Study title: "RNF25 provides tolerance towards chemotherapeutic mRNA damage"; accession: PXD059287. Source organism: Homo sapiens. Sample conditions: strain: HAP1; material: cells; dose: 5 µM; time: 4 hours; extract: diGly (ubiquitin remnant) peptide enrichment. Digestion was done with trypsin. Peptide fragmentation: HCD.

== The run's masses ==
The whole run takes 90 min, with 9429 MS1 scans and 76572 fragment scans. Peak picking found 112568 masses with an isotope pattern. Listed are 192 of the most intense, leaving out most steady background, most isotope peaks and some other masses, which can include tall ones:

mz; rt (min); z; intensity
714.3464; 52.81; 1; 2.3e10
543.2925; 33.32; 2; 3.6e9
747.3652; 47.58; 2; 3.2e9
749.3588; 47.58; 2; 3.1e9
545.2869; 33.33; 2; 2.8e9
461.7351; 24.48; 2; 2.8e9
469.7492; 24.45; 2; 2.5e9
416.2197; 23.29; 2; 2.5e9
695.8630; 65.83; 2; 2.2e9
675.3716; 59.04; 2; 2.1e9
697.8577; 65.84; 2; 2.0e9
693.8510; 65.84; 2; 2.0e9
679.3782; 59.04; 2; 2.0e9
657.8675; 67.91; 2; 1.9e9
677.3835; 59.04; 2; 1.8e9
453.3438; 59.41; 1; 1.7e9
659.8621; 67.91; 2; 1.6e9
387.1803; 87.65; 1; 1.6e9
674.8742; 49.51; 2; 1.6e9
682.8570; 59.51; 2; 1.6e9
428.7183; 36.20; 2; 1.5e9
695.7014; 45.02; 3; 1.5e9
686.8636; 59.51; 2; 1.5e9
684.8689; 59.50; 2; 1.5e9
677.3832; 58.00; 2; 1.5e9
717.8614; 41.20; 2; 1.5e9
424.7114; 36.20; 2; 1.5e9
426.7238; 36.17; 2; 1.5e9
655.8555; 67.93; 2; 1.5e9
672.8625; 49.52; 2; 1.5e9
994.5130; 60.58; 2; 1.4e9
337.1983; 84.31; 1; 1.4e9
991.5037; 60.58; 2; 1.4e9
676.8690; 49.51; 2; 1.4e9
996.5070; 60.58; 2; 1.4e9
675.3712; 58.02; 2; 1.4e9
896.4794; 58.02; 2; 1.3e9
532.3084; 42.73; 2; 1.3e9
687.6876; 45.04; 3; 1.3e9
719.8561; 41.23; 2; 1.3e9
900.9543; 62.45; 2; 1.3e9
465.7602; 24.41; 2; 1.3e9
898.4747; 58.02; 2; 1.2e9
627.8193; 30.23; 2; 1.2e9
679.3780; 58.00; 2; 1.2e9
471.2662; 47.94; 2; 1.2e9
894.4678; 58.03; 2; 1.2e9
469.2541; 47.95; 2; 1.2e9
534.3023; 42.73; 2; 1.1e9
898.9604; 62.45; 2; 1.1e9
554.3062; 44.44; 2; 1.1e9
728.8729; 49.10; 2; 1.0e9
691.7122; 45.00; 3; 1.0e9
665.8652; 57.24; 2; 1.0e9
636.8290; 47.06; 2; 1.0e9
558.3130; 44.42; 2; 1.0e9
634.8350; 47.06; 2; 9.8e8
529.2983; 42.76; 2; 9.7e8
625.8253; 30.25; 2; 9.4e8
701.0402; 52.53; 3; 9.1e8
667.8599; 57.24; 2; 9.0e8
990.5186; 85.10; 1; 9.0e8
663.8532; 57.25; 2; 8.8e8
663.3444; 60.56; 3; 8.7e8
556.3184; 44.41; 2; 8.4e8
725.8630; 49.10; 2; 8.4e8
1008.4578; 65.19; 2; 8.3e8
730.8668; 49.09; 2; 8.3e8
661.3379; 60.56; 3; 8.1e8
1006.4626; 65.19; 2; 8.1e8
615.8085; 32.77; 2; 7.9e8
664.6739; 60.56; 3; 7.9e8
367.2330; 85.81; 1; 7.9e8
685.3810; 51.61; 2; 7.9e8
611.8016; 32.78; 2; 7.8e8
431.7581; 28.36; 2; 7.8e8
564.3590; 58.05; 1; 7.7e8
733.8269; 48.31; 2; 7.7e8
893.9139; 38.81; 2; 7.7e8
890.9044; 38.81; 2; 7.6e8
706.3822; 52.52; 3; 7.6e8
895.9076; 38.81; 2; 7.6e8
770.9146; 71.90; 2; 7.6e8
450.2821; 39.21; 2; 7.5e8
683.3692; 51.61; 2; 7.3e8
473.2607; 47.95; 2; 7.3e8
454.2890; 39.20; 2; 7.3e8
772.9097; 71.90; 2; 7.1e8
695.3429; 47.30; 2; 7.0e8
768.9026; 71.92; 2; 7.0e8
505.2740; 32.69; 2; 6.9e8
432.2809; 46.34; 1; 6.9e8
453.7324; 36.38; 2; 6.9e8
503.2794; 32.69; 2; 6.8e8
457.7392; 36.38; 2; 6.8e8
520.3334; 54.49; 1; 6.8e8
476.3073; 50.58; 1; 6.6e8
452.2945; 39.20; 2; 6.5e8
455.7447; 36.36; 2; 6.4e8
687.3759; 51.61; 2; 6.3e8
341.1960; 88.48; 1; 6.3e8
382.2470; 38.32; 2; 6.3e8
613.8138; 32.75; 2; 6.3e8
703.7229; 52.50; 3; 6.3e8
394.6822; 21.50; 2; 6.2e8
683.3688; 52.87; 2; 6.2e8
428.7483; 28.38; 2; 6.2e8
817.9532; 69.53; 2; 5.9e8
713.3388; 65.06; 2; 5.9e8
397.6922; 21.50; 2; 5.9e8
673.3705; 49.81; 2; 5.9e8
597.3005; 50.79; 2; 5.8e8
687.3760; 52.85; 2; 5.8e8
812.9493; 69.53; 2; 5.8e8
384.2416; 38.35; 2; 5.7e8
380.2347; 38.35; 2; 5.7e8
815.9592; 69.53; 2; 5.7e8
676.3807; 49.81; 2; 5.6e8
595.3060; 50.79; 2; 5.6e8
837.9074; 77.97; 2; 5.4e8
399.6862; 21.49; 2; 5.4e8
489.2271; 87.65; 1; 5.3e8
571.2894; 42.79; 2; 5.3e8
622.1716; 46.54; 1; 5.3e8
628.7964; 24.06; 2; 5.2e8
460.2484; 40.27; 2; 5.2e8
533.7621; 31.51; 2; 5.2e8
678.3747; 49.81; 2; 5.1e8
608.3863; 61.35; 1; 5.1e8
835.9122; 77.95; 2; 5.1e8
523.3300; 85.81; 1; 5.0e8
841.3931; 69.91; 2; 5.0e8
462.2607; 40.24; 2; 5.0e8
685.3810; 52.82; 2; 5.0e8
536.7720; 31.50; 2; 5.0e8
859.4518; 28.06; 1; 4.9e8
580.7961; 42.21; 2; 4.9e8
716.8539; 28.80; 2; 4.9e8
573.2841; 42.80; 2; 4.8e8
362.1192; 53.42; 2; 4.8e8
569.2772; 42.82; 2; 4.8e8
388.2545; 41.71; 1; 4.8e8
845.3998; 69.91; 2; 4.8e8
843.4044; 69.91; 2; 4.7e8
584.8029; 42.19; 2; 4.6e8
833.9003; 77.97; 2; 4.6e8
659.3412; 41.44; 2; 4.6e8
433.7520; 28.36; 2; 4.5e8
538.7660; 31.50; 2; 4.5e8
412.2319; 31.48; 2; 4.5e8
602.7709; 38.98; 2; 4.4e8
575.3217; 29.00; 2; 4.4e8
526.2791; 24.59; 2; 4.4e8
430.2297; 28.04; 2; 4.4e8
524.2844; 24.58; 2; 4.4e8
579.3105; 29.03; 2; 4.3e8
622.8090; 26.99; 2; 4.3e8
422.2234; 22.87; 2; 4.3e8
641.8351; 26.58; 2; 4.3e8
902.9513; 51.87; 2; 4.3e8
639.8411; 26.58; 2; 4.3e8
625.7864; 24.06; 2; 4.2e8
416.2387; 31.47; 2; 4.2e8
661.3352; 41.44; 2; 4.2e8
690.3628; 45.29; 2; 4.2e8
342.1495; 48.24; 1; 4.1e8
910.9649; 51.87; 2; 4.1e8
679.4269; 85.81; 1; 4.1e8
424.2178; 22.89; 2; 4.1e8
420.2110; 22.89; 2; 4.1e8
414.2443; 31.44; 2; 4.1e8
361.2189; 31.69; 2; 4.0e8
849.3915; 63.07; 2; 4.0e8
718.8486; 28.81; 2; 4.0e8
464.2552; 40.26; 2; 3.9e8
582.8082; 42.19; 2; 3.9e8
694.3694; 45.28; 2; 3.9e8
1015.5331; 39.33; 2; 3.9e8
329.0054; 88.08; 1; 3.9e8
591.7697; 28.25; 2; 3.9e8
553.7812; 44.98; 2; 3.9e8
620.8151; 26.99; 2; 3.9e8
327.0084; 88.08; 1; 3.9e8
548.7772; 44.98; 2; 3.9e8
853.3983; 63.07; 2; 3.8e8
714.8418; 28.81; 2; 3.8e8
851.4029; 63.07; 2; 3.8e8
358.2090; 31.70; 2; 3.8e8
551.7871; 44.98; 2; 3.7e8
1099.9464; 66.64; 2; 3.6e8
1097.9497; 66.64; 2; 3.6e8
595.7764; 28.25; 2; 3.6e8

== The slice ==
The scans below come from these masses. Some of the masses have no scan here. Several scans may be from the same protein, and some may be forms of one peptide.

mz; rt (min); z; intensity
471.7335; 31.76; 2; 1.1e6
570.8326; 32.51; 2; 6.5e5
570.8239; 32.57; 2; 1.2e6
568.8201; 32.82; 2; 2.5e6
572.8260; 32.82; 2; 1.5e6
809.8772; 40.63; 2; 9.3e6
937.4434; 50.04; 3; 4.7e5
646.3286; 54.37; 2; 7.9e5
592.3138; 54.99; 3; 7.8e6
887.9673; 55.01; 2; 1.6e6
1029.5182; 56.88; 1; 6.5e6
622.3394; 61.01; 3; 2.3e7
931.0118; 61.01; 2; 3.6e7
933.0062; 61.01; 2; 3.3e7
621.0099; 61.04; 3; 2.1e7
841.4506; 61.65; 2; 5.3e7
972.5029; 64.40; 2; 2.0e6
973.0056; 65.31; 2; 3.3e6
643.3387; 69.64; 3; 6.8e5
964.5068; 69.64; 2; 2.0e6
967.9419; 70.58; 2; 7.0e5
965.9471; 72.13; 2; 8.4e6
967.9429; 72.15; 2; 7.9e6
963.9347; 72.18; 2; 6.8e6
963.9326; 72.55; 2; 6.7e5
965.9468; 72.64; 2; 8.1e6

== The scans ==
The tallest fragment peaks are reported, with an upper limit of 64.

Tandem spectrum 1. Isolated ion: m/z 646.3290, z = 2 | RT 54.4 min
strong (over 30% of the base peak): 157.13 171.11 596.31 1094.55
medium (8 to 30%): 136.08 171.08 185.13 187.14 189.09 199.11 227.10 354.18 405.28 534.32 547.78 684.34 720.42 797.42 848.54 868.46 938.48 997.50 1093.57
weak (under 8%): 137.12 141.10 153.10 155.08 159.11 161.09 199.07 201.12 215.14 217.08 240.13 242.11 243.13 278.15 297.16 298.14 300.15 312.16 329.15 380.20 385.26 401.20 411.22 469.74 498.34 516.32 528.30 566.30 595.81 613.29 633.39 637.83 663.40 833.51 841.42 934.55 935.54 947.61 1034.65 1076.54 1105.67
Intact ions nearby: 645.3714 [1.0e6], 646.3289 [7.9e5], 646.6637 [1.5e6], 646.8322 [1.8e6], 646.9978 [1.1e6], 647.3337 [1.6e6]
Assigned peaks:
y3 +PLR 385.26
y4 +L 498.34
y6 +C[+125.0477]D 841.42
y7 +P 938.48
y7++ 469.74
b2 +[-17.0265]-QK[+114.0429] 354.18
First choice: [-17.0265]-QK[+114.0429]PC[+125.0477]DLPLR (prob. 90%)
From: Insulin-like growth factor 2 mRNA-binding protein 3 (IGF2BP3, O00425)

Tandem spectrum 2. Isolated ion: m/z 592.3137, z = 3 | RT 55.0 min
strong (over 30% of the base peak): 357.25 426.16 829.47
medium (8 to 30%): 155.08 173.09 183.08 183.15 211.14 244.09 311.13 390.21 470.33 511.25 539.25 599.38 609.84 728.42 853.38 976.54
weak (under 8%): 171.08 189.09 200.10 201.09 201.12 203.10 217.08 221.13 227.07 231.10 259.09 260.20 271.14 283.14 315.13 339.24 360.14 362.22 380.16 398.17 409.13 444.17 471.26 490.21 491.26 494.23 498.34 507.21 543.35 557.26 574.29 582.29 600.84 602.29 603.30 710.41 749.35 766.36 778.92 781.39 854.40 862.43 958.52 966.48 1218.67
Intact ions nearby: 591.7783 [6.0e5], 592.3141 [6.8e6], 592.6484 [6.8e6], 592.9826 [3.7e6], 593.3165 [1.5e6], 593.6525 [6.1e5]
Assigned peaks:
y2 +LK 260.20
y3 +P 357.25
y4 +I 470.33
y5 +E 599.38
y6 +E 728.42
y7 +T 829.47
y8 +F 976.54
y9 +K(gg) 1218.67
y9++ 609.84
b2 +EA 201.09
b4 +QD 444.17
b5 +I 557.26
y3-H2O 339.24
y6-H2O 710.41
y8-H2O 958.52
y9-H2O++ 600.84
y12-H2O++ 778.92
b2-H2O 183.08
b3-H2O 311.13
b4-H2O 426.16
b5-H2O 539.25
b6-H2O 781.39
a2 173.09
internal IP-CO 183.15
internal AQ 200.10
internal IP 211.14
internal QD 244.09
internal EE 259.09
internal AQD 315.13
internal TEE 360.14
internal K(gg)F-CO 362.22
internal K(gg)F 390.21
internal DIK(gg) 471.26
internal K(gg)FT 491.26
First choice: EAQDIK(gg)FTEEIPLK (prob. 99%)
From: Insulin-like growth factor 2 mRNA-binding protein 3 (IGF2BP3, O00425)

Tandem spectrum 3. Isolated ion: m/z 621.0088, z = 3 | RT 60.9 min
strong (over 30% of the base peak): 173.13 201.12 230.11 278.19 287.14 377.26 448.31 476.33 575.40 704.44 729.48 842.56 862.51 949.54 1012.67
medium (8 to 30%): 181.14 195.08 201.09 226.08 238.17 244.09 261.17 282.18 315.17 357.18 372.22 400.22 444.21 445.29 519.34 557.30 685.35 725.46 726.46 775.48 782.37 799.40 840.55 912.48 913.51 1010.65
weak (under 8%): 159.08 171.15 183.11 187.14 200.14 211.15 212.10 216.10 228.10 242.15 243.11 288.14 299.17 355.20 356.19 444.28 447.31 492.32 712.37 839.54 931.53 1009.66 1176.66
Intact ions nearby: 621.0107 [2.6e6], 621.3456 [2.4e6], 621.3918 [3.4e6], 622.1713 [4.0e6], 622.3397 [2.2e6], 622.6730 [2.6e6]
Assigned peaks:
y1 +R(+6) 181.14
y2 +P 278.19
y3 +V 377.26
y4 +V 476.33
y5 +V 575.40
y6 +E 704.44
y7 +A 775.48
y8 +S 862.51
y9 +S 949.54
b2 +TV 201.12
b3 +N 315.17
b4 +E 444.21
b5 +L 557.30
b6 +Q 685.35
b7 +N 799.40
b8 +L 912.48
y2-NH3 261.17
y9-H2O 931.53
b2-H2O 183.11
b7-NH3 782.37
a2 173.13
internal SA 159.08
internal AE 201.09
internal NE-CO 216.10
internal NE-H2O 226.08
internal LQ 242.15
internal QN 243.11
internal NE 244.09
internal LQN 356.19
internal NEL 357.18
First choice: TVNELQNLSSAEVVVPR(+6) (prob. 99%)
From: Insulin-like growth factor 2 mRNA-binding protein 3 (IGF2BP3, O00425)

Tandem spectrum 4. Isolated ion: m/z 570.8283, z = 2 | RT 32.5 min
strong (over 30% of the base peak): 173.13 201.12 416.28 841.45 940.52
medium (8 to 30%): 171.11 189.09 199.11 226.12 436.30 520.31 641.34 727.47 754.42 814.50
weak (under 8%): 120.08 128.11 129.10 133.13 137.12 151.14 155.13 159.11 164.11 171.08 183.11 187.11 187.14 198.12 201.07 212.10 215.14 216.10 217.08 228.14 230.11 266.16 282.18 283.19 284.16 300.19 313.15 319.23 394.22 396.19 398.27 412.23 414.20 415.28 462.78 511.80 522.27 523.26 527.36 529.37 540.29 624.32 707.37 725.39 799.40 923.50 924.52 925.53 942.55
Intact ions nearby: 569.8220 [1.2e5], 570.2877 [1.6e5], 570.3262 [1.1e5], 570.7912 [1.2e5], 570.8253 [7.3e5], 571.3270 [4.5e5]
Assigned peaks:
y1 +K(+4) 151.14
y3 +PA 319.23
y4 +P 416.28
y5 +L 529.37
y7 +PT 727.47
y8 +S 814.50
y9 +Q 942.55
y10++ +P 520.31
b2 +TP 199.11
b4 +QS 414.20
b7 +PTL 725.39
y1-H2O 133.13
y9-NH3 925.53
y9-H2O++ 462.78
y10-NH3++ 511.80
b4-H2O 396.19
b7-H2O 707.37
a2 171.11
internal PQS 313.15
First choice: TPQSPTLPPAK(+4) (prob. 90%)
From: Coxsackievirus and adenovirus receptor (CXADR, P78310)

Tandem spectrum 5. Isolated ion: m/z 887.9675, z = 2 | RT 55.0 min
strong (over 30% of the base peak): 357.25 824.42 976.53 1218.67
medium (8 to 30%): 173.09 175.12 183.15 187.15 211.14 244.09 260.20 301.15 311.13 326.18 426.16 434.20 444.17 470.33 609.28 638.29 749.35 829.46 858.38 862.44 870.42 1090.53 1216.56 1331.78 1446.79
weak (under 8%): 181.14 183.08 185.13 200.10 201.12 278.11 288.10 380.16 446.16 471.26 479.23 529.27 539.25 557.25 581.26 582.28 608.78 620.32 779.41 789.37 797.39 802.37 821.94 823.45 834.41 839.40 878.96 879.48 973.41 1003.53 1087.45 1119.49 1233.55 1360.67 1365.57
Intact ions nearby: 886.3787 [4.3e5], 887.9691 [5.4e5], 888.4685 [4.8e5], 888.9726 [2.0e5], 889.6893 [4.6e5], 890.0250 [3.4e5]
The same neutral mass as scan 2, at another charge and at about the same time. Recurring here: that scan's b4, b5, y2, y3, y4, y7, y8 and y9.
Assigned peaks:
y2 +LK 260.20
y3 +P 357.25
y4 +I 470.33
y7 +TEE 829.46
y8 +F 976.53
y9 +K(gg) 1218.67
y11 +DI 1446.79
y13++ +AQ 823.45
b4 444.17
b5 +I 557.25
y12-NH3++ 779.41
b2-H2O 183.08
b3-H2O 311.13
b4-H2O 426.16
b5-H2O 539.25
a2 173.09
a3 301.15
a5 529.27
precursor-H2O++ 878.96
internal IP-CO 183.15
internal AQ 200.10
internal IP 211.14
internal QD 244.09
internal DIK(gg) 471.26
First choice: EAQDIK(gg)FTEEIPLK (prob. 99%)
From: Insulin-like growth factor 2 mRNA-binding protein 3 (IGF2BP3, O00425)

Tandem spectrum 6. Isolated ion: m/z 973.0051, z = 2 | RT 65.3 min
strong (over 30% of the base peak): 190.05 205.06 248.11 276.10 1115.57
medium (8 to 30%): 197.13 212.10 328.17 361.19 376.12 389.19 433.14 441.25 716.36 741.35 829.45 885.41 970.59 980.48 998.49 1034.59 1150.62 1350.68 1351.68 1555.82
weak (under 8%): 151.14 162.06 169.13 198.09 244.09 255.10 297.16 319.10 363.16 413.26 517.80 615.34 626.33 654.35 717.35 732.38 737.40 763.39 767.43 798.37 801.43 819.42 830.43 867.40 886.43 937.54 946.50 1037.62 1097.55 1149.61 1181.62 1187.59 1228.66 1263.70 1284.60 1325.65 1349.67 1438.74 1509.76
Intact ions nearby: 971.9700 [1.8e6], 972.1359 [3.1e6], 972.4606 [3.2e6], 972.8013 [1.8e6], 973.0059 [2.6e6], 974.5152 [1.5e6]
Assigned peaks:
y6 732.38
y7 +S 819.42
y10 +PAQ 1115.57
y11 +I 1228.66
y14 +PVM 1555.82
b2 +M(ox)G 205.06
b3 +A 276.10
b4 +I 389.19
y10-H2O 1097.55
b3-CH4SO 212.10
a3 248.11
a4 361.19
internal PV-CO 169.13
internal PV 197.13
internal PAQ 297.16
internal PVM 328.17
internal IPVM 441.25
internal PAQSK(gg) 626.33
internal PAQSK(gg)D 741.35
First choice: M(ox)GAIPVMIPAQSK(gg)DGSIV as its M+1 isotope (prob. 85%)
From: Coxsackievirus and adenovirus receptor (CXADR, P78310)

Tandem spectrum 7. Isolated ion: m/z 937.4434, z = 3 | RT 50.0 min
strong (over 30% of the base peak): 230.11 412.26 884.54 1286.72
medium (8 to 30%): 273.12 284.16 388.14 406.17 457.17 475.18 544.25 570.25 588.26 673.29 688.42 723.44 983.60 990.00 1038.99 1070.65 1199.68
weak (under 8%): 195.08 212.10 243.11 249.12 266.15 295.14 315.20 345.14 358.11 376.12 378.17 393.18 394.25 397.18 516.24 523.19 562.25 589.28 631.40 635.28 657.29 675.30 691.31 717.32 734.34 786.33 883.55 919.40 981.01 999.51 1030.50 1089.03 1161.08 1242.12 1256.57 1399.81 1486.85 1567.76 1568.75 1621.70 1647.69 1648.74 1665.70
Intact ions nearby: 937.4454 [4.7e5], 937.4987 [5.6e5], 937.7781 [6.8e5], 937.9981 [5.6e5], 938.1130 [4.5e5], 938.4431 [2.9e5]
Assigned peaks:
y3 +PAK 315.20
y4 +P 412.26
y7 +PTL 723.44
y18++ 1038.99
b2 +TQ 230.11
b3 +Y 393.18
b5 +NQ 635.28
b6 +V 734.34
y4-H2O 394.25
y18-H3PO4++ 990.00
y22-H3PO4++ 1242.12
b2-H2O 212.10
b6-NH3 717.32
internal PPA 266.15
internal VPS 284.16
internal QYN 406.17
First choice: TQYNQVPSEDFERTPQS(ph)PTLPPAK (prob. 80%)
From: Coxsackievirus and adenovirus receptor (CXADR, P78310), if the peptide is right

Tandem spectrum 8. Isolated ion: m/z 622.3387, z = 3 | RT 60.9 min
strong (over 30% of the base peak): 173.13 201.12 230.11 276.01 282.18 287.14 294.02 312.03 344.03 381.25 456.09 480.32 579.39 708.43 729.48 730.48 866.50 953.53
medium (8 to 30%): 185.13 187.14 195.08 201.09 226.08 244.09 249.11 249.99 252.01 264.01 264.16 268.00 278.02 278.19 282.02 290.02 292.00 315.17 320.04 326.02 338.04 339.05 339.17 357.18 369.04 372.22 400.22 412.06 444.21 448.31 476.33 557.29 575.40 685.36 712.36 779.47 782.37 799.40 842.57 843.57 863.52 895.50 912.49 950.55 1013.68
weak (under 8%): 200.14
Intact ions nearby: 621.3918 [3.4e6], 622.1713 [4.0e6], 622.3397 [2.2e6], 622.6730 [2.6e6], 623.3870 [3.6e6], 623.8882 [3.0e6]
Against scan 3, this peptide measures about 3.99 Da heavier. Shared peaks include that scan's b2, b3, b4, b5, b6, b7 and b8. Shifted by that mass: that scan's y1 to 185.13, y2 to 282.18, y3 to 381.25, y4 to 480.32, y5 to 579.39.
Assigned peaks:
y1 +R(+10) 185.13
y2 +P 282.18
y3 +V 381.25
y4 +V 480.32
y5 +V 579.39
y6 +E 708.43
y7 +A 779.47
y8 +S 866.50
y9 +S 953.53
b2 +TV 201.12
b3 +N 315.17
b4 +E 444.21
b5 +L 557.29
b6 +Q 685.36
b7 +N 799.40
b8 +L 912.49
b7-NH3 782.37
a2 173.13
internal NEL-H2O 339.17
internal NEL 357.18
First choice: TVNELQNLSSAEVVVPR(+10) (prob. 99%)
From: Insulin-like growth factor 2 mRNA-binding protein 3 (IGF2BP3, O00425)

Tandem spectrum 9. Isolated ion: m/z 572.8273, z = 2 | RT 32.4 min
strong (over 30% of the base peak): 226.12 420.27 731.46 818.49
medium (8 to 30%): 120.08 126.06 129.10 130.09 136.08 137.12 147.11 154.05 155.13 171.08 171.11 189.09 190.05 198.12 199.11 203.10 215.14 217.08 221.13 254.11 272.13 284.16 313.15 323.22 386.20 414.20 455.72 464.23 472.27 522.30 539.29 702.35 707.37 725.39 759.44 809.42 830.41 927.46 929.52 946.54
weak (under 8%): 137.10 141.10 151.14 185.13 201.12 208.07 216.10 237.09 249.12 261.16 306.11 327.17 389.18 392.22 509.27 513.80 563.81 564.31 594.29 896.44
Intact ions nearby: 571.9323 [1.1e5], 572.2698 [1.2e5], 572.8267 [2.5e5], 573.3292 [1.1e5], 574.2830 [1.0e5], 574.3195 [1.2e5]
Compared with scan 4, the neutral mass is about 4.00 Da heavier. Shared peaks include scan 4's b2, b4 and b7. Shifted by that mass, divided by the ion's charge: scan 4's y4 to 420.27, y7 to 731.46, y8 to 818.49, y9 to 946.54, y10++ to 522.30.
Assigned peaks:
y1 +K(+8) 155.13
y3 +PA 323.22
y4 +P 420.27
y7 +PTL 731.46
y8 +S 818.49
y9 +Q 946.54
y10++ +P 522.30
b2 +TP 199.11
b3 +Q 327.17
b4 +S 414.20
b7 +PTL 725.39
y1-H2O 137.12
y9-NH3 929.52
y10-NH3++ 513.80
b6-H2O 594.29
b7-H2O 707.37
a2 171.11
precursor-NH3++ 564.31
internal PQS 313.15
First choice: TPQSPTLPPAK(+8) (prob. 99%)
From: Coxsackievirus and adenovirus receptor (CXADR, P78310)

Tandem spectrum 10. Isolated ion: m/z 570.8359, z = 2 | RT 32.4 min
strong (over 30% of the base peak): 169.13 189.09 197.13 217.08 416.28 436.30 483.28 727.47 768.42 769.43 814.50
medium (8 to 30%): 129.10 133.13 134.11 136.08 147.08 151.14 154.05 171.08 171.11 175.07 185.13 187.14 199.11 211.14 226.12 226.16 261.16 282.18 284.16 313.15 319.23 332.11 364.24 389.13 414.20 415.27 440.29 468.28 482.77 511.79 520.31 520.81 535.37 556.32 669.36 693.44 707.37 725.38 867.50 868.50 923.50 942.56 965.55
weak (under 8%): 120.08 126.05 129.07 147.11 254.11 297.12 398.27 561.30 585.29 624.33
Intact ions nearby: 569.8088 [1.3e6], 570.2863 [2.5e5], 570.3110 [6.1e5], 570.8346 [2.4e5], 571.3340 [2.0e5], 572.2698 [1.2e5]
Same precursor as scan 4 and at about the same time. Shared peaks include that scan's b7, y1, y3, y4, y7, y8, y9 and y10++.
Assigned peaks:
y1 +K(+4) 151.14
y3 +PA 319.23
y4 +P 416.28
y7 +PTL 727.47
y7++ 364.24
y8 +S 814.50
y9 +Q 942.56
y10++ +P 520.31
b2 +TP 199.11
b4 +QS 414.20
b7 +PTL 725.38
y1-H2O 133.13
y1-NH3 134.11
y4-H2O 398.27
y10-NH3++ 511.79
b7-H2O 707.37
a2 171.11
internal PQS 313.15
First choice: TPQSPTLPPAK(+4) (prob. 99%)
From: Coxsackievirus and adenovirus receptor (CXADR, P78310)

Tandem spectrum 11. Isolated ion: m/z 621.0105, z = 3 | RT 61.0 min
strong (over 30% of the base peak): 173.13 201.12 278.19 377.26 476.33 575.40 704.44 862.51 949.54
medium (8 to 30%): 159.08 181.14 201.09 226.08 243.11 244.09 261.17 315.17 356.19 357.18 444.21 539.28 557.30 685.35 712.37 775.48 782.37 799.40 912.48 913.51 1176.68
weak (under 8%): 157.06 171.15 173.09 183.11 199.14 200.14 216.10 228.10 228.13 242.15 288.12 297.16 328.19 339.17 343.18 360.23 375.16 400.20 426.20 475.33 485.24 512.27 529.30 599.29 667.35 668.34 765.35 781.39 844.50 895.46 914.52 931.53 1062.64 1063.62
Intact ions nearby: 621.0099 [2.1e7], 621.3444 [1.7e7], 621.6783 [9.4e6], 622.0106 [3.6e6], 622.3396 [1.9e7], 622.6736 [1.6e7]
The same precursor as scan 3 and at about the same time. Shared peaks include scan 3's y2, y3, y4, y5, y6, y7, y8 and y9.
Assigned peaks:
y1 +R(+6) 181.14
y2 +P 278.19
y3 +V 377.26
y4 +V 476.33
y5 +V 575.40
y6 +E 704.44
y7 +A 775.48
y8 +S 862.51
y9 +S 949.54
y11 +NL 1176.68
b2 +TV 201.12
b3 +N 315.17
b4 +E 444.21
b5 +L 557.30
b6 +Q 685.35
b7 +N 799.40
b8 +L 912.48
y2-NH3 261.17
y3-NH3 360.23
y8-H2O 844.50
y9-H2O 931.53
b2-H2O 183.11
b3-H2O 297.16
b4-H2O 426.20
b5-H2O 539.28
b6-H2O 667.35
b7-H2O 781.39
b7-NH3 782.37
b8-NH3 895.46
a2 173.13
a5 529.30
internal SA 159.08
internal VV-CO 171.15
internal AE-CO 173.09
internal VV 199.14
internal NL-CO 200.14
internal AE 201.09
internal NE-CO 216.10
internal NE-H2O 226.08
internal NL 228.13
internal LQ 242.15
internal QN 243.11
internal NE 244.09
internal SAE 288.12
internal NEL-H2O 339.17
internal LQN 356.19
internal NEL 357.18
internal NELQ 485.24
First choice: TVNELQNLSSAEVVVPR(+6) (prob. 99%)
From: Insulin-like growth factor 2 mRNA-binding protein 3 (IGF2BP3, O00425)

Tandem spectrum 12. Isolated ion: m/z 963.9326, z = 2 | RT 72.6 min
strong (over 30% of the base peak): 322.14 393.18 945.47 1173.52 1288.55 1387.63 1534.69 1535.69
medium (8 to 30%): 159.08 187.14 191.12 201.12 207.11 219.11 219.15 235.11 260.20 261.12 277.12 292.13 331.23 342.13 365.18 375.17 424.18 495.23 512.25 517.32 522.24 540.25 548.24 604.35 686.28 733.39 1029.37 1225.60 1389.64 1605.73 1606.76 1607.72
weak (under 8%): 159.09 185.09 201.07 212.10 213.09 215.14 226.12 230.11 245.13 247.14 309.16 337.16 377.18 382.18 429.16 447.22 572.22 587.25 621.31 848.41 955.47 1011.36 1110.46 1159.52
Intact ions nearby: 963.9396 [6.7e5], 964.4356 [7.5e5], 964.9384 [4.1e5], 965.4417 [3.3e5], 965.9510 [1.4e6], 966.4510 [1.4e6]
Assigned peaks:
y2 +LK 260.20
y3 +A 331.23
y4 +W 517.32
y5 +S 604.35
y6 +E 733.39
y8 +PD 945.47
y9 +C[+125.0477] 1173.52
y10 +D 1288.55
y11 +V 1387.63
y12 +F 1534.69
y13 +A 1605.73
b2 +TG 159.08
b3 +Y 322.14
b4 +A 393.18
b5 +F 540.25
b4-H2O 375.17
b5-H2O 522.24
a4 365.18
a5 512.25
internal PD-CO 185.09
internal AF-CO 191.12
internal YA-CO 207.11
internal PD 213.09
internal AF 219.11
internal FV-CO 219.15
internal YA 235.11
internal FV 247.14
internal GYA 292.13
internal PDE 342.13
internal YAF 382.18
internal PDES 429.16
internal PDESWA 686.28
W immonium 159.09
y12 13C 1535.69
First choice: TGYAFVDC[+125.0477]PDESWALK (prob. 90%)
From: Insulin-like growth factor 2 mRNA-binding protein 3 (IGF2BP3, O00425)

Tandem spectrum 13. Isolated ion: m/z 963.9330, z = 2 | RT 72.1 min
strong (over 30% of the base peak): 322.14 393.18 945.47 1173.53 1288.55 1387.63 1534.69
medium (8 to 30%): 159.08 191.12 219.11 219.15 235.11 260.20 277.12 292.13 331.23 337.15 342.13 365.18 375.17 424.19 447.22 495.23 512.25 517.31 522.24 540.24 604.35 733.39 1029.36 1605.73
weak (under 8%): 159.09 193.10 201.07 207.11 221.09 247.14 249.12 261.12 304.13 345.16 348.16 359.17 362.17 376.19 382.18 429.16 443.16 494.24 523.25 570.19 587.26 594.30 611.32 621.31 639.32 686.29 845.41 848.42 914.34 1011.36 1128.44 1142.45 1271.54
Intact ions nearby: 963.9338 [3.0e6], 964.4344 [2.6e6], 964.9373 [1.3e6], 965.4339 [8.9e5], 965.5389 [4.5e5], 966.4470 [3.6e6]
The same precursor as scan 12 and at about the same time. Shared peaks include that scan's y5, y6, y8, y9, y10, y11, y12 and y13.
Assigned peaks:
y2 +LK 260.20
y3 +A 331.23
y4 +W 517.31
y5 +S 604.35
y6 +E 733.39
y7 +D 848.42
y8 +P 945.47
y9 +C[+125.0477] 1173.53
y9++ 587.26
y10 +D 1288.55
y11 +V 1387.63
y12 +F 1534.69
y13 +A 1605.73
b2 +TG 159.08
b3 +Y 322.14
b4 +A 393.18
b5 +F 540.24
b3-H2O 304.13
b4-H2O 375.17
b5-H2O 522.24
b6-H2O 621.31
a4 365.18
a5 512.25
internal AF-CO 191.12
internal GY-CO 193.10
internal YA-CO 207.11
internal AF 219.11
internal FV-CO 219.15
internal GY 221.09
internal YA 235.11
internal FV 247.14
internal GYA 292.13
internal PDE 342.13
internal SWA 345.16
internal FVD 362.17
internal YAF 382.18
internal PDES 429.16
internal VDC[+125.0477] 443.16
internal C[+125.0477]PDE 570.19
W immonium 159.09
First choice: TGYAFVDC[+125.0477]PDESWALK (prob. 90%)
From: Insulin-like growth factor 2 mRNA-binding protein 3 (IGF2BP3, O00425)

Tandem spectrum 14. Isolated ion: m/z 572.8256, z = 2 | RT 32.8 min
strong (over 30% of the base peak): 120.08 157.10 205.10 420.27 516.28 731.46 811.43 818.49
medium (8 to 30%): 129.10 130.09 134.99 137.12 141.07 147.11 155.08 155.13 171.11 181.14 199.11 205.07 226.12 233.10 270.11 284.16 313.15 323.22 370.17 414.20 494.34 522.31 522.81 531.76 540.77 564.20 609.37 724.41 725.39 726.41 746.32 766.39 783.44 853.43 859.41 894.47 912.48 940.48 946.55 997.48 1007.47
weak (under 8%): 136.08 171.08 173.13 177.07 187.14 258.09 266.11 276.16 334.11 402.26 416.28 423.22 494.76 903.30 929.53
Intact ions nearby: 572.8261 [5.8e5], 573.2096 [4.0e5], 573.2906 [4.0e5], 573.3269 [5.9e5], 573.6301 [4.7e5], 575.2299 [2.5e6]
Same precursor as scan 9 and at about the same time. Shared peaks include scan 9's b7, y1, y3, y4, y7, y8, y9 and y10++.
Assigned peaks:
y1 +K(+8) 155.13
y3 +PA 323.22
y4 +P 420.27
y7 +PTL 731.46
y8 +S 818.49
y9 +Q 946.55
y10++ +P 522.31
b2 +TP 199.11
b4 +QS 414.20
b7 +PTL 725.39
y1-H2O 137.12
y4-H2O 402.26
y9-NH3 929.53
a2 171.11
internal PQS 313.15
First choice: TPQSPTLPPAK(+8) (prob. 99%)
From: Coxsackievirus and adenovirus receptor (CXADR, P78310)

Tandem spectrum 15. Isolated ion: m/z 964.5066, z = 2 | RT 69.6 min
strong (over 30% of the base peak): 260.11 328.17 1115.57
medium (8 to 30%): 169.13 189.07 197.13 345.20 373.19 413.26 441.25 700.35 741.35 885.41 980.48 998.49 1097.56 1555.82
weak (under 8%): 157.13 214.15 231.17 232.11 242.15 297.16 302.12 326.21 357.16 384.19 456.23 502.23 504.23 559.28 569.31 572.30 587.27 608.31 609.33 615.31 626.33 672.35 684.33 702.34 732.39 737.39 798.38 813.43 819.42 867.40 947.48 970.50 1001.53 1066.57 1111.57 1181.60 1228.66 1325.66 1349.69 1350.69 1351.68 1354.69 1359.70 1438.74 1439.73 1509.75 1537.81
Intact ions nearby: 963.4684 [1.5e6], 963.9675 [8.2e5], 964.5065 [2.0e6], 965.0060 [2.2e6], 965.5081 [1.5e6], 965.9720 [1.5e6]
Assigned peaks:
y2 +IV 231.17
y6 732.39
y7 +S 819.42
y8 +Q 947.48
y10 +PA 1115.57
y11 +I 1228.66
y12 +M 1359.70
y14 +PV 1555.82
b2 +MG 189.07
b3 +A 260.11
b4 +I 373.19
b6 +PV 569.31
b7 +M 700.35
b8 +I 813.43
b13 1438.74
y10-H2O 1097.56
y14-H2O 1537.81
a3 232.11
a4 345.20
a7 672.35
internal PV-CO 169.13
internal PV 197.13
internal GAI 242.15
internal PAQ 297.16
internal PVM 328.17
internal PAQS 384.19
internal IPVM 441.25
internal SK(gg)DG 502.23
internal PAQSK(gg) 626.33
internal PAQSK(gg)D 741.35
First choice: MGAIPVMIPAQSK(gg)DGSIV (prob. 99%)
From: Coxsackievirus and adenovirus receptor (CXADR, P78310)

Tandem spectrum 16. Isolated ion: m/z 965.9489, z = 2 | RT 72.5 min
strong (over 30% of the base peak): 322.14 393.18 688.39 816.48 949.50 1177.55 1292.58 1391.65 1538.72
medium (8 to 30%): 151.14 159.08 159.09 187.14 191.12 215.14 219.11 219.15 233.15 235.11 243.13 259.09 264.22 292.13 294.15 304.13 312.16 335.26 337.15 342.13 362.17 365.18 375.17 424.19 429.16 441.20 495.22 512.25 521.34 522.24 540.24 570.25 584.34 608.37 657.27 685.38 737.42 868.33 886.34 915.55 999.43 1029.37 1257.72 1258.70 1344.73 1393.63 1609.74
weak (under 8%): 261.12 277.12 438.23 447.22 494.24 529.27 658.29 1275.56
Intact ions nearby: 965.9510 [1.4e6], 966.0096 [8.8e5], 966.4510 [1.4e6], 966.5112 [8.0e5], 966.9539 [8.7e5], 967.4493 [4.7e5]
Compared with scan 13, this peptide measures about 4.03 Da heavier. The peaks in common include that scan's b2, b3, b4 and b5. Moved by the same mass: that scan's y2 to 264.22, y3 to 335.26, y4 to 521.34, y5 to 608.37, y6 to 737.42.
Assigned peaks:
y1 +K[+4.0251] 151.14
y2 +L 264.22
y3 +A 335.26
y4 +W 521.34
y5 +S 608.37
y6 +E 737.42
y8 +PD 949.50
y9 +C[+125.0477] 1177.55
y10 +D 1292.58
y11 +V 1391.65
y12 +F 1538.72
y13 +A 1609.74
b2 +TG 159.08
b3 +Y 322.14
b4 +A 393.18
b5 +F 540.24
y10-NH3 1275.56
b3-H2O 304.13
b4-H2O 375.17
b5-H2O 522.24
a3 294.15
a4 365.18
a5 512.25
internal AF-CO 191.12
internal AF 219.11
internal YA 235.11
internal GYA 292.13
internal PDE 342.13
internal FVD 362.17
internal PDES 429.16
W immonium 159.09
First choice: TGYAFVDC[+125.0477]PDESWALK[+4.0251] (prob. 90%)
From: Insulin-like growth factor 2 mRNA-binding protein 3 (IGF2BP3, O00425)

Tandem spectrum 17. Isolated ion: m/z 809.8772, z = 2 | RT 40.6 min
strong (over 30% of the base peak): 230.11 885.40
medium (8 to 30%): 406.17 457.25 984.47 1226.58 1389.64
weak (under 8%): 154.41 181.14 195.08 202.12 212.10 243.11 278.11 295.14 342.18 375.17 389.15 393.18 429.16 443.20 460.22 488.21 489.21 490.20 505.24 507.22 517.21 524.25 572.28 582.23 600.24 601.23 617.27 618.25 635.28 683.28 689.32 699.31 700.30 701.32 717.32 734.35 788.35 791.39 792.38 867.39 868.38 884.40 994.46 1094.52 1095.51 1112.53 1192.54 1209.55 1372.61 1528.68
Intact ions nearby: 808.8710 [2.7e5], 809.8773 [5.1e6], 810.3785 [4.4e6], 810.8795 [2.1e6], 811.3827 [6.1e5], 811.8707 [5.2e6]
Assigned peaks:
y1 +R(+6) 181.14
y3 +FE 457.25
y4 +D 572.28
y5 +E 701.32
y6 +S 788.35
y7 +P 885.40
y7++ 443.20
y8 +V 984.47
y9 +Q 1112.53
y10 +N 1226.58
y11 +Y 1389.64
b2 +TQ 230.11
b3 +Y 393.18
b4 +N 507.22
b5 +Q 635.28
b6 +V 734.35
y7-H2O 867.39
y7-NH3 868.38
y9-H2O 1094.52
y9-NH3 1095.51
y10-NH3 1209.55
y11-NH3 1372.61
b2-H2O 212.10
b3-H2O 375.17
b4-H2O 489.21
b4-NH3 490.20
b5-H2O 617.27
b5-NH3 618.25
b6-NH3 717.32
a2 202.12
internal NQ 243.11
internal YN 278.11
internal NQV 342.18
internal QYN 406.17
internal YNQV 505.24
First choice: TQYNQVPSEDFER(+6) (prob. 99%)
From: Coxsackievirus and adenovirus receptor (CXADR, P78310)

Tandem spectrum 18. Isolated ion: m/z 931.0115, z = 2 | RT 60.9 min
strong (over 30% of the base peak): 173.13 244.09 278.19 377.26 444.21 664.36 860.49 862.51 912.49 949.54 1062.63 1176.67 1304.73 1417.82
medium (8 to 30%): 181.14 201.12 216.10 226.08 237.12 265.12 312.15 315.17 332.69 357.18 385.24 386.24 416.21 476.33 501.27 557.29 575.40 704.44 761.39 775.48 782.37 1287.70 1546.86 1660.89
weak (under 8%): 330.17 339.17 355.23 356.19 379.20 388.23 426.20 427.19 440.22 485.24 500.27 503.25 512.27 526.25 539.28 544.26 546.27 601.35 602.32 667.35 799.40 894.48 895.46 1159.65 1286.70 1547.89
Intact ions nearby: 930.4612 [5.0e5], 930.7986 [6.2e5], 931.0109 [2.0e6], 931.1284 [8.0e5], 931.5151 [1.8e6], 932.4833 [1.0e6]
The same neutral mass as scan 11, in a different charge state and at about the same time. Recurring here: scan 11's y3, y4, y5, y6, y7, y8, y9 and y11.
Assigned peaks:
y1 +R(+6) 181.14
y2 +P 278.19
y3 +V 377.26
y4 +V 476.33
y5 +V 575.40
y6 +E 704.44
y7 +A 775.48
y8 +S 862.51
y9 +S 949.54
y10 +L 1062.63
y11 +N 1176.67
y12 +Q 1304.73
y13 +L 1417.82
y14 +E 1546.86
y15 +N 1660.89
b2 +TV 201.12
b3 +N 315.17
b4 +E 444.21
b5 +L 557.29
b7 +QN 799.40
b8 +L 912.49
y11-NH3 1159.65
y12-NH3 1287.70
b4-H2O 426.20
b4-NH3 427.19
b5-H2O 539.28
b6-H2O 667.35
b7-NH3 782.37
b8-H2O 894.48
b8-NH3 895.46
a2 173.13
a4 416.21
internal NE-CO 216.10
internal NE-H2O 226.08
internal NE 244.09
internal NEL-H2O 339.17
internal LQN 356.19
internal NEL 357.18
internal NELQ 485.24
First choice: TVNELQNLSSAEVVVPR(+6) (prob. 99%)
From: Insulin-like growth factor 2 mRNA-binding protein 3 (IGF2BP3, O00425)

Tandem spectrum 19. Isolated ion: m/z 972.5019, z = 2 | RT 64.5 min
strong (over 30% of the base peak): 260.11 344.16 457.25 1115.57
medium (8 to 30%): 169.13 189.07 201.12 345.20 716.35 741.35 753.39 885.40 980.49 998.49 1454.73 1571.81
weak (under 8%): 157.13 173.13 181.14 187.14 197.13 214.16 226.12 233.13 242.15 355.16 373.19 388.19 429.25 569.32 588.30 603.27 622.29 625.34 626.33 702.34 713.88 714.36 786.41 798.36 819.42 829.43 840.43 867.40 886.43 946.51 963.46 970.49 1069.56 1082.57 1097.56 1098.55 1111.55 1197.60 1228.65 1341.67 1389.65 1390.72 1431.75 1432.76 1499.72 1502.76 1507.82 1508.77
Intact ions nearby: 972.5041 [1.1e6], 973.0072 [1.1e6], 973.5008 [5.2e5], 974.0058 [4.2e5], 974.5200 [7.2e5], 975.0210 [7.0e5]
Compared with scan 15, the neutral mass is about 15.99 Da heavier. The peaks in common include that scan's b2, b3, b4, b6, y7, y10 and y11. Moved by the same mass: scan 15's b7 to 716.35, b8 to 829.43, b13 to 1454.73, y14 to 1571.81.
Assigned peaks:
y7 819.42
y10 +PAQ 1115.57
y11 +I 1228.65
y14 +PVM(ox) 1571.81
y14++ 786.41
b2 +MG 189.07
b3 +A 260.11
b4 +I 373.19
b6 +PV 569.32
b7 +M(ox) 716.35
b8 +I 829.43
b13 1454.73
y10-H2O 1097.56
y10-NH3 1098.55
y14-CH4SO 1507.82
internal GAI 242.15
internal PVM(ox) 344.16
internal IPVM(ox) 457.25
internal PVM(ox)IPA 625.34
internal PAQSK(gg) 626.33
internal PAQSK(gg)D 741.35
First choice: MGAIPVM(ox)IPAQSK(gg)DGSIV (prob. 90%)
From: Coxsackievirus and adenovirus receptor (CXADR, P78310)

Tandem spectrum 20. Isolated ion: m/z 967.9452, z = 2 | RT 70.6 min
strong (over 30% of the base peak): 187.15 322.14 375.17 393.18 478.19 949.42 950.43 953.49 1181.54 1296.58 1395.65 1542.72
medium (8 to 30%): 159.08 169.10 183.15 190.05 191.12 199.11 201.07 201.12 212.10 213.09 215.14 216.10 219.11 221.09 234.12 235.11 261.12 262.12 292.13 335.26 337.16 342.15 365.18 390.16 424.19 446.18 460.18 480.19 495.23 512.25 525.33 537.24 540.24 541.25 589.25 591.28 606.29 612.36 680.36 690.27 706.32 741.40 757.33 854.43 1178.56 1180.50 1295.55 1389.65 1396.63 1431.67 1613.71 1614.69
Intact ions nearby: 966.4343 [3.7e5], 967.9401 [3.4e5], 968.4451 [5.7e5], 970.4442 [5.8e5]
Relative to scan 13, this peptide measures about 8.02 Da heavier. Recurring here: scan 13's b2, b3, b4 and b5. Shifted by that mass: scan 13's y4 to 525.33, y5 to 612.36, y6 to 741.40, y8 to 953.49, y9 to 1181.54.
Assigned peaks:
y4 525.33
y5 +S 612.36
y6 +E 741.40
y8 +PD 953.49
y9 +C[+125.0477] 1181.54
y9++ 591.28
y10 +D 1296.58
y11 +V 1395.65
y12 +F 1542.72
y13 +A 1613.71
b2 +TG 159.08
b3 +Y 322.14
b4 +A 393.18
b5 +F 540.24
b4-H2O 375.17
a4 365.18
a5 512.25
internal GYA 292.13
First choice: TGYAFVDC[+125.0477]PDESWALK[+8.0142] (prob. 90%)
From: Insulin-like growth factor 2 mRNA-binding protein 3 (IGF2BP3, O00425)

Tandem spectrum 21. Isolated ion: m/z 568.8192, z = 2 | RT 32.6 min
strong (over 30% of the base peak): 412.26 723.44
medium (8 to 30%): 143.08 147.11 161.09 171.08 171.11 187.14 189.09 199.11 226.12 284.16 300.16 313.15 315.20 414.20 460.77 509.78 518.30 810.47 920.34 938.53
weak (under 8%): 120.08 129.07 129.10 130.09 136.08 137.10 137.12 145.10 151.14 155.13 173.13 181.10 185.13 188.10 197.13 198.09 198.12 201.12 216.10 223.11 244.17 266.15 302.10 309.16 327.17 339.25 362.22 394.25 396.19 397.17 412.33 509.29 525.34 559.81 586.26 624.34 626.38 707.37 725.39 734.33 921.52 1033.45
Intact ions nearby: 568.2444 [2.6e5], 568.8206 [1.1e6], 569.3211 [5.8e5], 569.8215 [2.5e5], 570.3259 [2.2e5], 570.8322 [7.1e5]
Against scan 4, the neutral mass is about 4.02 Da lighter. Recurring here: scan 4's b2, b4 and b7. Shifted by that mass: that scan's y3 to 315.20, y4 to 412.26, y5 to 525.34, y7 to 723.44, y8 to 810.47.
Assigned peaks:
y1 +K 147.11
y3 +PA 315.20
y4 +P 412.26
y5 +L 525.34
y6 +T 626.38
y7 +P 723.44
y7++ 362.22
y8 +S 810.47
y9 +Q 938.53
y10++ +P 518.30
b2 +TP 199.11
b3 +Q 327.17
b4 +S 414.20
b7 +PTL 725.39
y1-H2O 129.10
y1-NH3 130.09
y2-NH3 201.12
y4-H2O 394.25
y9-H2O++ 460.77
y10-H2O++ 509.29
y10-NH3++ 509.78
b2-H2O 181.10
b3-H2O 309.16
b4-H2O 396.19
b4-NH3 397.17
b7-H2O 707.37
a2 171.11
internal QS-CO 188.10
internal QS-H2O 198.09
internal PQ-CO 198.12
internal QS 216.10
internal PQ 226.12
internal PPA 266.15
internal PQS 313.15
internal PQSPTL 624.34
First choice: TPQSPTLPPAK (prob. 99%)
From: Coxsackievirus and adenovirus receptor (CXADR, P78310)

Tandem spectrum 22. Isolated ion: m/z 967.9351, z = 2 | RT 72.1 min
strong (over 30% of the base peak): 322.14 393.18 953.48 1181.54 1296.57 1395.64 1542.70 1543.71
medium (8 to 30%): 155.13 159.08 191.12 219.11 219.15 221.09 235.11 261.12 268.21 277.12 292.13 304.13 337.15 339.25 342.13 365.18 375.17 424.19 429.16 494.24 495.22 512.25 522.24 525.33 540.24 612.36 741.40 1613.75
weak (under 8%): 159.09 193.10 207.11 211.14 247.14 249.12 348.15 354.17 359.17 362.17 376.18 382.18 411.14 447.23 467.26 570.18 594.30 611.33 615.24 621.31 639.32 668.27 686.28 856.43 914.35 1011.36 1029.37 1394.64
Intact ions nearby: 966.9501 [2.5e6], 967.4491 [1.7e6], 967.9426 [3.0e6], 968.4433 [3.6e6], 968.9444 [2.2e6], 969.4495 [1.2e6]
Same precursor as scan 20. The peaks in common include that scan's y4, y5, y6, y8, y9, y10, y11 and y12.
Assigned peaks:
y1 +K[+8.0142] 155.13
y2 +L 268.21
y3 +A 339.25
y4 +W 525.33
y5 +S 612.36
y6 +E 741.40
y7 +D 856.43
y8 +P 953.48
y9 +C[+125.0477] 1181.54
y10 +D 1296.57
y11 +V 1395.64
y12 +F 1542.70
y13 +A 1613.75
b2 +TG 159.08
b3 +Y 322.14
b4 +A 393.18
b5 +F 540.24
b6 +V 639.32
b3-H2O 304.13
b4-H2O 375.17
b5-H2O 522.24
b6-H2O 621.31
a4 365.18
a5 512.25
internal AF-CO 191.12
internal GY-CO 193.10
internal YA-CO 207.11
internal AF 219.11
internal FV-CO 219.15
internal GY 221.09
internal YA 235.11
internal FV 247.14
internal GYA 292.13
internal PDE 342.13
internal FVD 362.17
internal YAF 382.18
internal PDES 429.16
internal PDESW 615.24
internal PDESWA 686.28
W immonium 159.09
y12 13C 1543.71
First choice: TGYAFVDC[+125.0477]PDESWALK[+8.0142] (prob. 90%)
From: Insulin-like growth factor 2 mRNA-binding protein 3 (IGF2BP3, O00425)

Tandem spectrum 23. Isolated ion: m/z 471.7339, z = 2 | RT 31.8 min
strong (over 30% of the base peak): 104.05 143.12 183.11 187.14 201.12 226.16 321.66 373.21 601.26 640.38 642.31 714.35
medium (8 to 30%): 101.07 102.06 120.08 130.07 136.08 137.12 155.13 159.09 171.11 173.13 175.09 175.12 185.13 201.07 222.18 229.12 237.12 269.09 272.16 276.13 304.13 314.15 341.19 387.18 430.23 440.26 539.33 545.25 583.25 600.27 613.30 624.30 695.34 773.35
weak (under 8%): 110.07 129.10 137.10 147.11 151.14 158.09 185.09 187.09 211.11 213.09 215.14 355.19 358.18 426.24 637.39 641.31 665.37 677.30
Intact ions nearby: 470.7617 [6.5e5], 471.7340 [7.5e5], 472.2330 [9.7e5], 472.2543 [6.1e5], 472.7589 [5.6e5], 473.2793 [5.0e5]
Assigned peaks:
y1 +R[+10.0083] 185.13
y2 +S 272.16
y3 +T 373.21
y4 +C[+125.0477] 601.26
y5 +I 714.35
b2 +EV 229.12
y4-H2O 583.25
b2-H2O 211.11
a1 102.06
a2 201.12
First choice: EVIC[+125.0477]TSR[+10.0083] (prob. 90%)
From: U6 snRNA-associated Sm-like protein LSm4 (LSM4, Q9Y4Z0)

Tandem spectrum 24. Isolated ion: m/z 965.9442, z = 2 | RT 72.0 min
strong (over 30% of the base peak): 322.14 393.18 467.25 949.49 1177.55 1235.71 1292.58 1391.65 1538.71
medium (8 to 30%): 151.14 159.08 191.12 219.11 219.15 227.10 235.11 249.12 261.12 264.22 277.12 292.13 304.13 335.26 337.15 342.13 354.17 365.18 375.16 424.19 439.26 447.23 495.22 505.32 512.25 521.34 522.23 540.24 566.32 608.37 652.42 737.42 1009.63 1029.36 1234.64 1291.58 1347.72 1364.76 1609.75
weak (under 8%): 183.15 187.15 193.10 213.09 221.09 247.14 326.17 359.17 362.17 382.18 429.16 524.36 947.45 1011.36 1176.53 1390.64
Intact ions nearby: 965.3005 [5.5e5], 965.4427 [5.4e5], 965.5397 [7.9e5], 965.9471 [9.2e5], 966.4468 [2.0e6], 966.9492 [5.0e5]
The same precursor as scan 16 and at about the same time. Shared peaks include that scan's y5, y6, y8, y9, y10, y11, y12 and y13.
Assigned peaks:
y1 +K[+4.0251] 151.14
y2 +L 264.22
y3 +A 335.26
y4 +W 521.34
y5 +S 608.37
y6 +E 737.42
y8 +PD 949.49
y9 +C[+125.0477] 1177.55
y10 +D 1292.58
y11 +V 1391.65
y12 +F 1538.71
y13 +A 1609.75
b2 +TG 159.08
b3 +Y 322.14
b4 +A 393.18
b5 +F 540.24
b3-H2O 304.13
b4-H2O 375.16
b5-H2O 522.23
a4 365.18
a5 512.25
internal AF-CO 191.12
internal GY-CO 193.10
internal PD 213.09
internal AF 219.11
internal FV-CO 219.15
internal GY 221.09
internal YA 235.11
internal FV 247.14
internal GYA 292.13
internal PDE 342.13
internal FVD 362.17
internal YAF 382.18
internal PDES 429.16
First choice: TGYAFVDC[+125.0477]PDESWALK[+4.0251] (prob. 90%)
From: Insulin-like growth factor 2 mRNA-binding protein 3 (IGF2BP3, O00425)

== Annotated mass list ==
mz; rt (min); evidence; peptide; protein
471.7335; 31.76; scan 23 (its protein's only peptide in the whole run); EVIC[+125.0477]TSR[+10.0083]; LSM4 (rests on one peptide)
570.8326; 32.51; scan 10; TPQSPTLPPAK(+4); CXADR
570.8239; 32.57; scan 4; TPQSPTLPPAK(+4); CXADR
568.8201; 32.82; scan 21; TPQSPTLPPAK; CXADR
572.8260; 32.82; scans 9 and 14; TPQSPTLPPAK(+8); CXADR
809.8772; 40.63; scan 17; TQYNQVPSEDFER(+6); CXADR
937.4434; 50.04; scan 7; TQYNQVPSEDFERTPQS(ph)PTLPPAK (uncertain); CXADR, if the peptide is right
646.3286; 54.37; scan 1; [-17.0265]-QK[+114.0429]PC[+125.0477]DLPLR; IGF2BP3
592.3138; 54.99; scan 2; EAQDIK(gg)FTEEIPLK; IGF2BP3
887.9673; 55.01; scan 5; EAQDIK(gg)FTEEIPLK; IGF2BP3
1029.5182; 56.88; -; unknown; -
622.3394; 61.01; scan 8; TVNELQNLSSAEVVVPR(+10); IGF2BP3
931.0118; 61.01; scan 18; TVNELQNLSSAEVVVPR(+6); IGF2BP3
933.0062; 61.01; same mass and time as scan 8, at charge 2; TVNELQNLSSAEVVVPR(+10); IGF2BP3
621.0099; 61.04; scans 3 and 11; TVNELQNLSSAEVVVPR(+6); IGF2BP3
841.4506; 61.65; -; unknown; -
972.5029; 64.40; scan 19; MGAIPVM(ox)IPAQSK(gg)DGSIV; CXADR
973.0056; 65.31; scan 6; M(ox)GAIPVMIPAQSK(gg)DGSIV as its M+1 isotope; CXADR
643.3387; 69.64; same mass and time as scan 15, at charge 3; MGAIPVMIPAQSK(gg)DGSIV; CXADR
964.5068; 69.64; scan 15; MGAIPVMIPAQSK(gg)DGSIV; CXADR
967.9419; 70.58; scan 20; TGYAFVDC[+125.0477]PDESWALK[+8.0142]; IGF2BP3
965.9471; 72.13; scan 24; TGYAFVDC[+125.0477]PDESWALK[+4.0251]; IGF2BP3
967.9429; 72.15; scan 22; TGYAFVDC[+125.0477]PDESWALK[+8.0142]; IGF2BP3
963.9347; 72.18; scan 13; TGYAFVDC[+125.0477]PDESWALK; IGF2BP3
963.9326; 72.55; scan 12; TGYAFVDC[+125.0477]PDESWALK; IGF2BP3
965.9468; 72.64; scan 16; TGYAFVDC[+125.0477]PDESWALK[+4.0251]; IGF2BP3

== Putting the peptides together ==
- Scans 1, 2, 3, 5, 8, 11, 12, 13, 16, 18, 20, 22 and 24: 4 peptides of Insulin-like growth factor 2 mRNA-binding protein 3 (IGF2BP3, O00425). These scans cover residues 37-52, 191-199, 267-280 and 509-525 of its 579 residues.
- Scans 4, 6, 9, 10, 14, 15, 17, 19 and 21: 3 peptides of Coxsackievirus and adenovirus receptor (CXADR, P78310). These scans cover residues 316-339 and 348-365 of its 365 residues. Scan 7 may belong here too.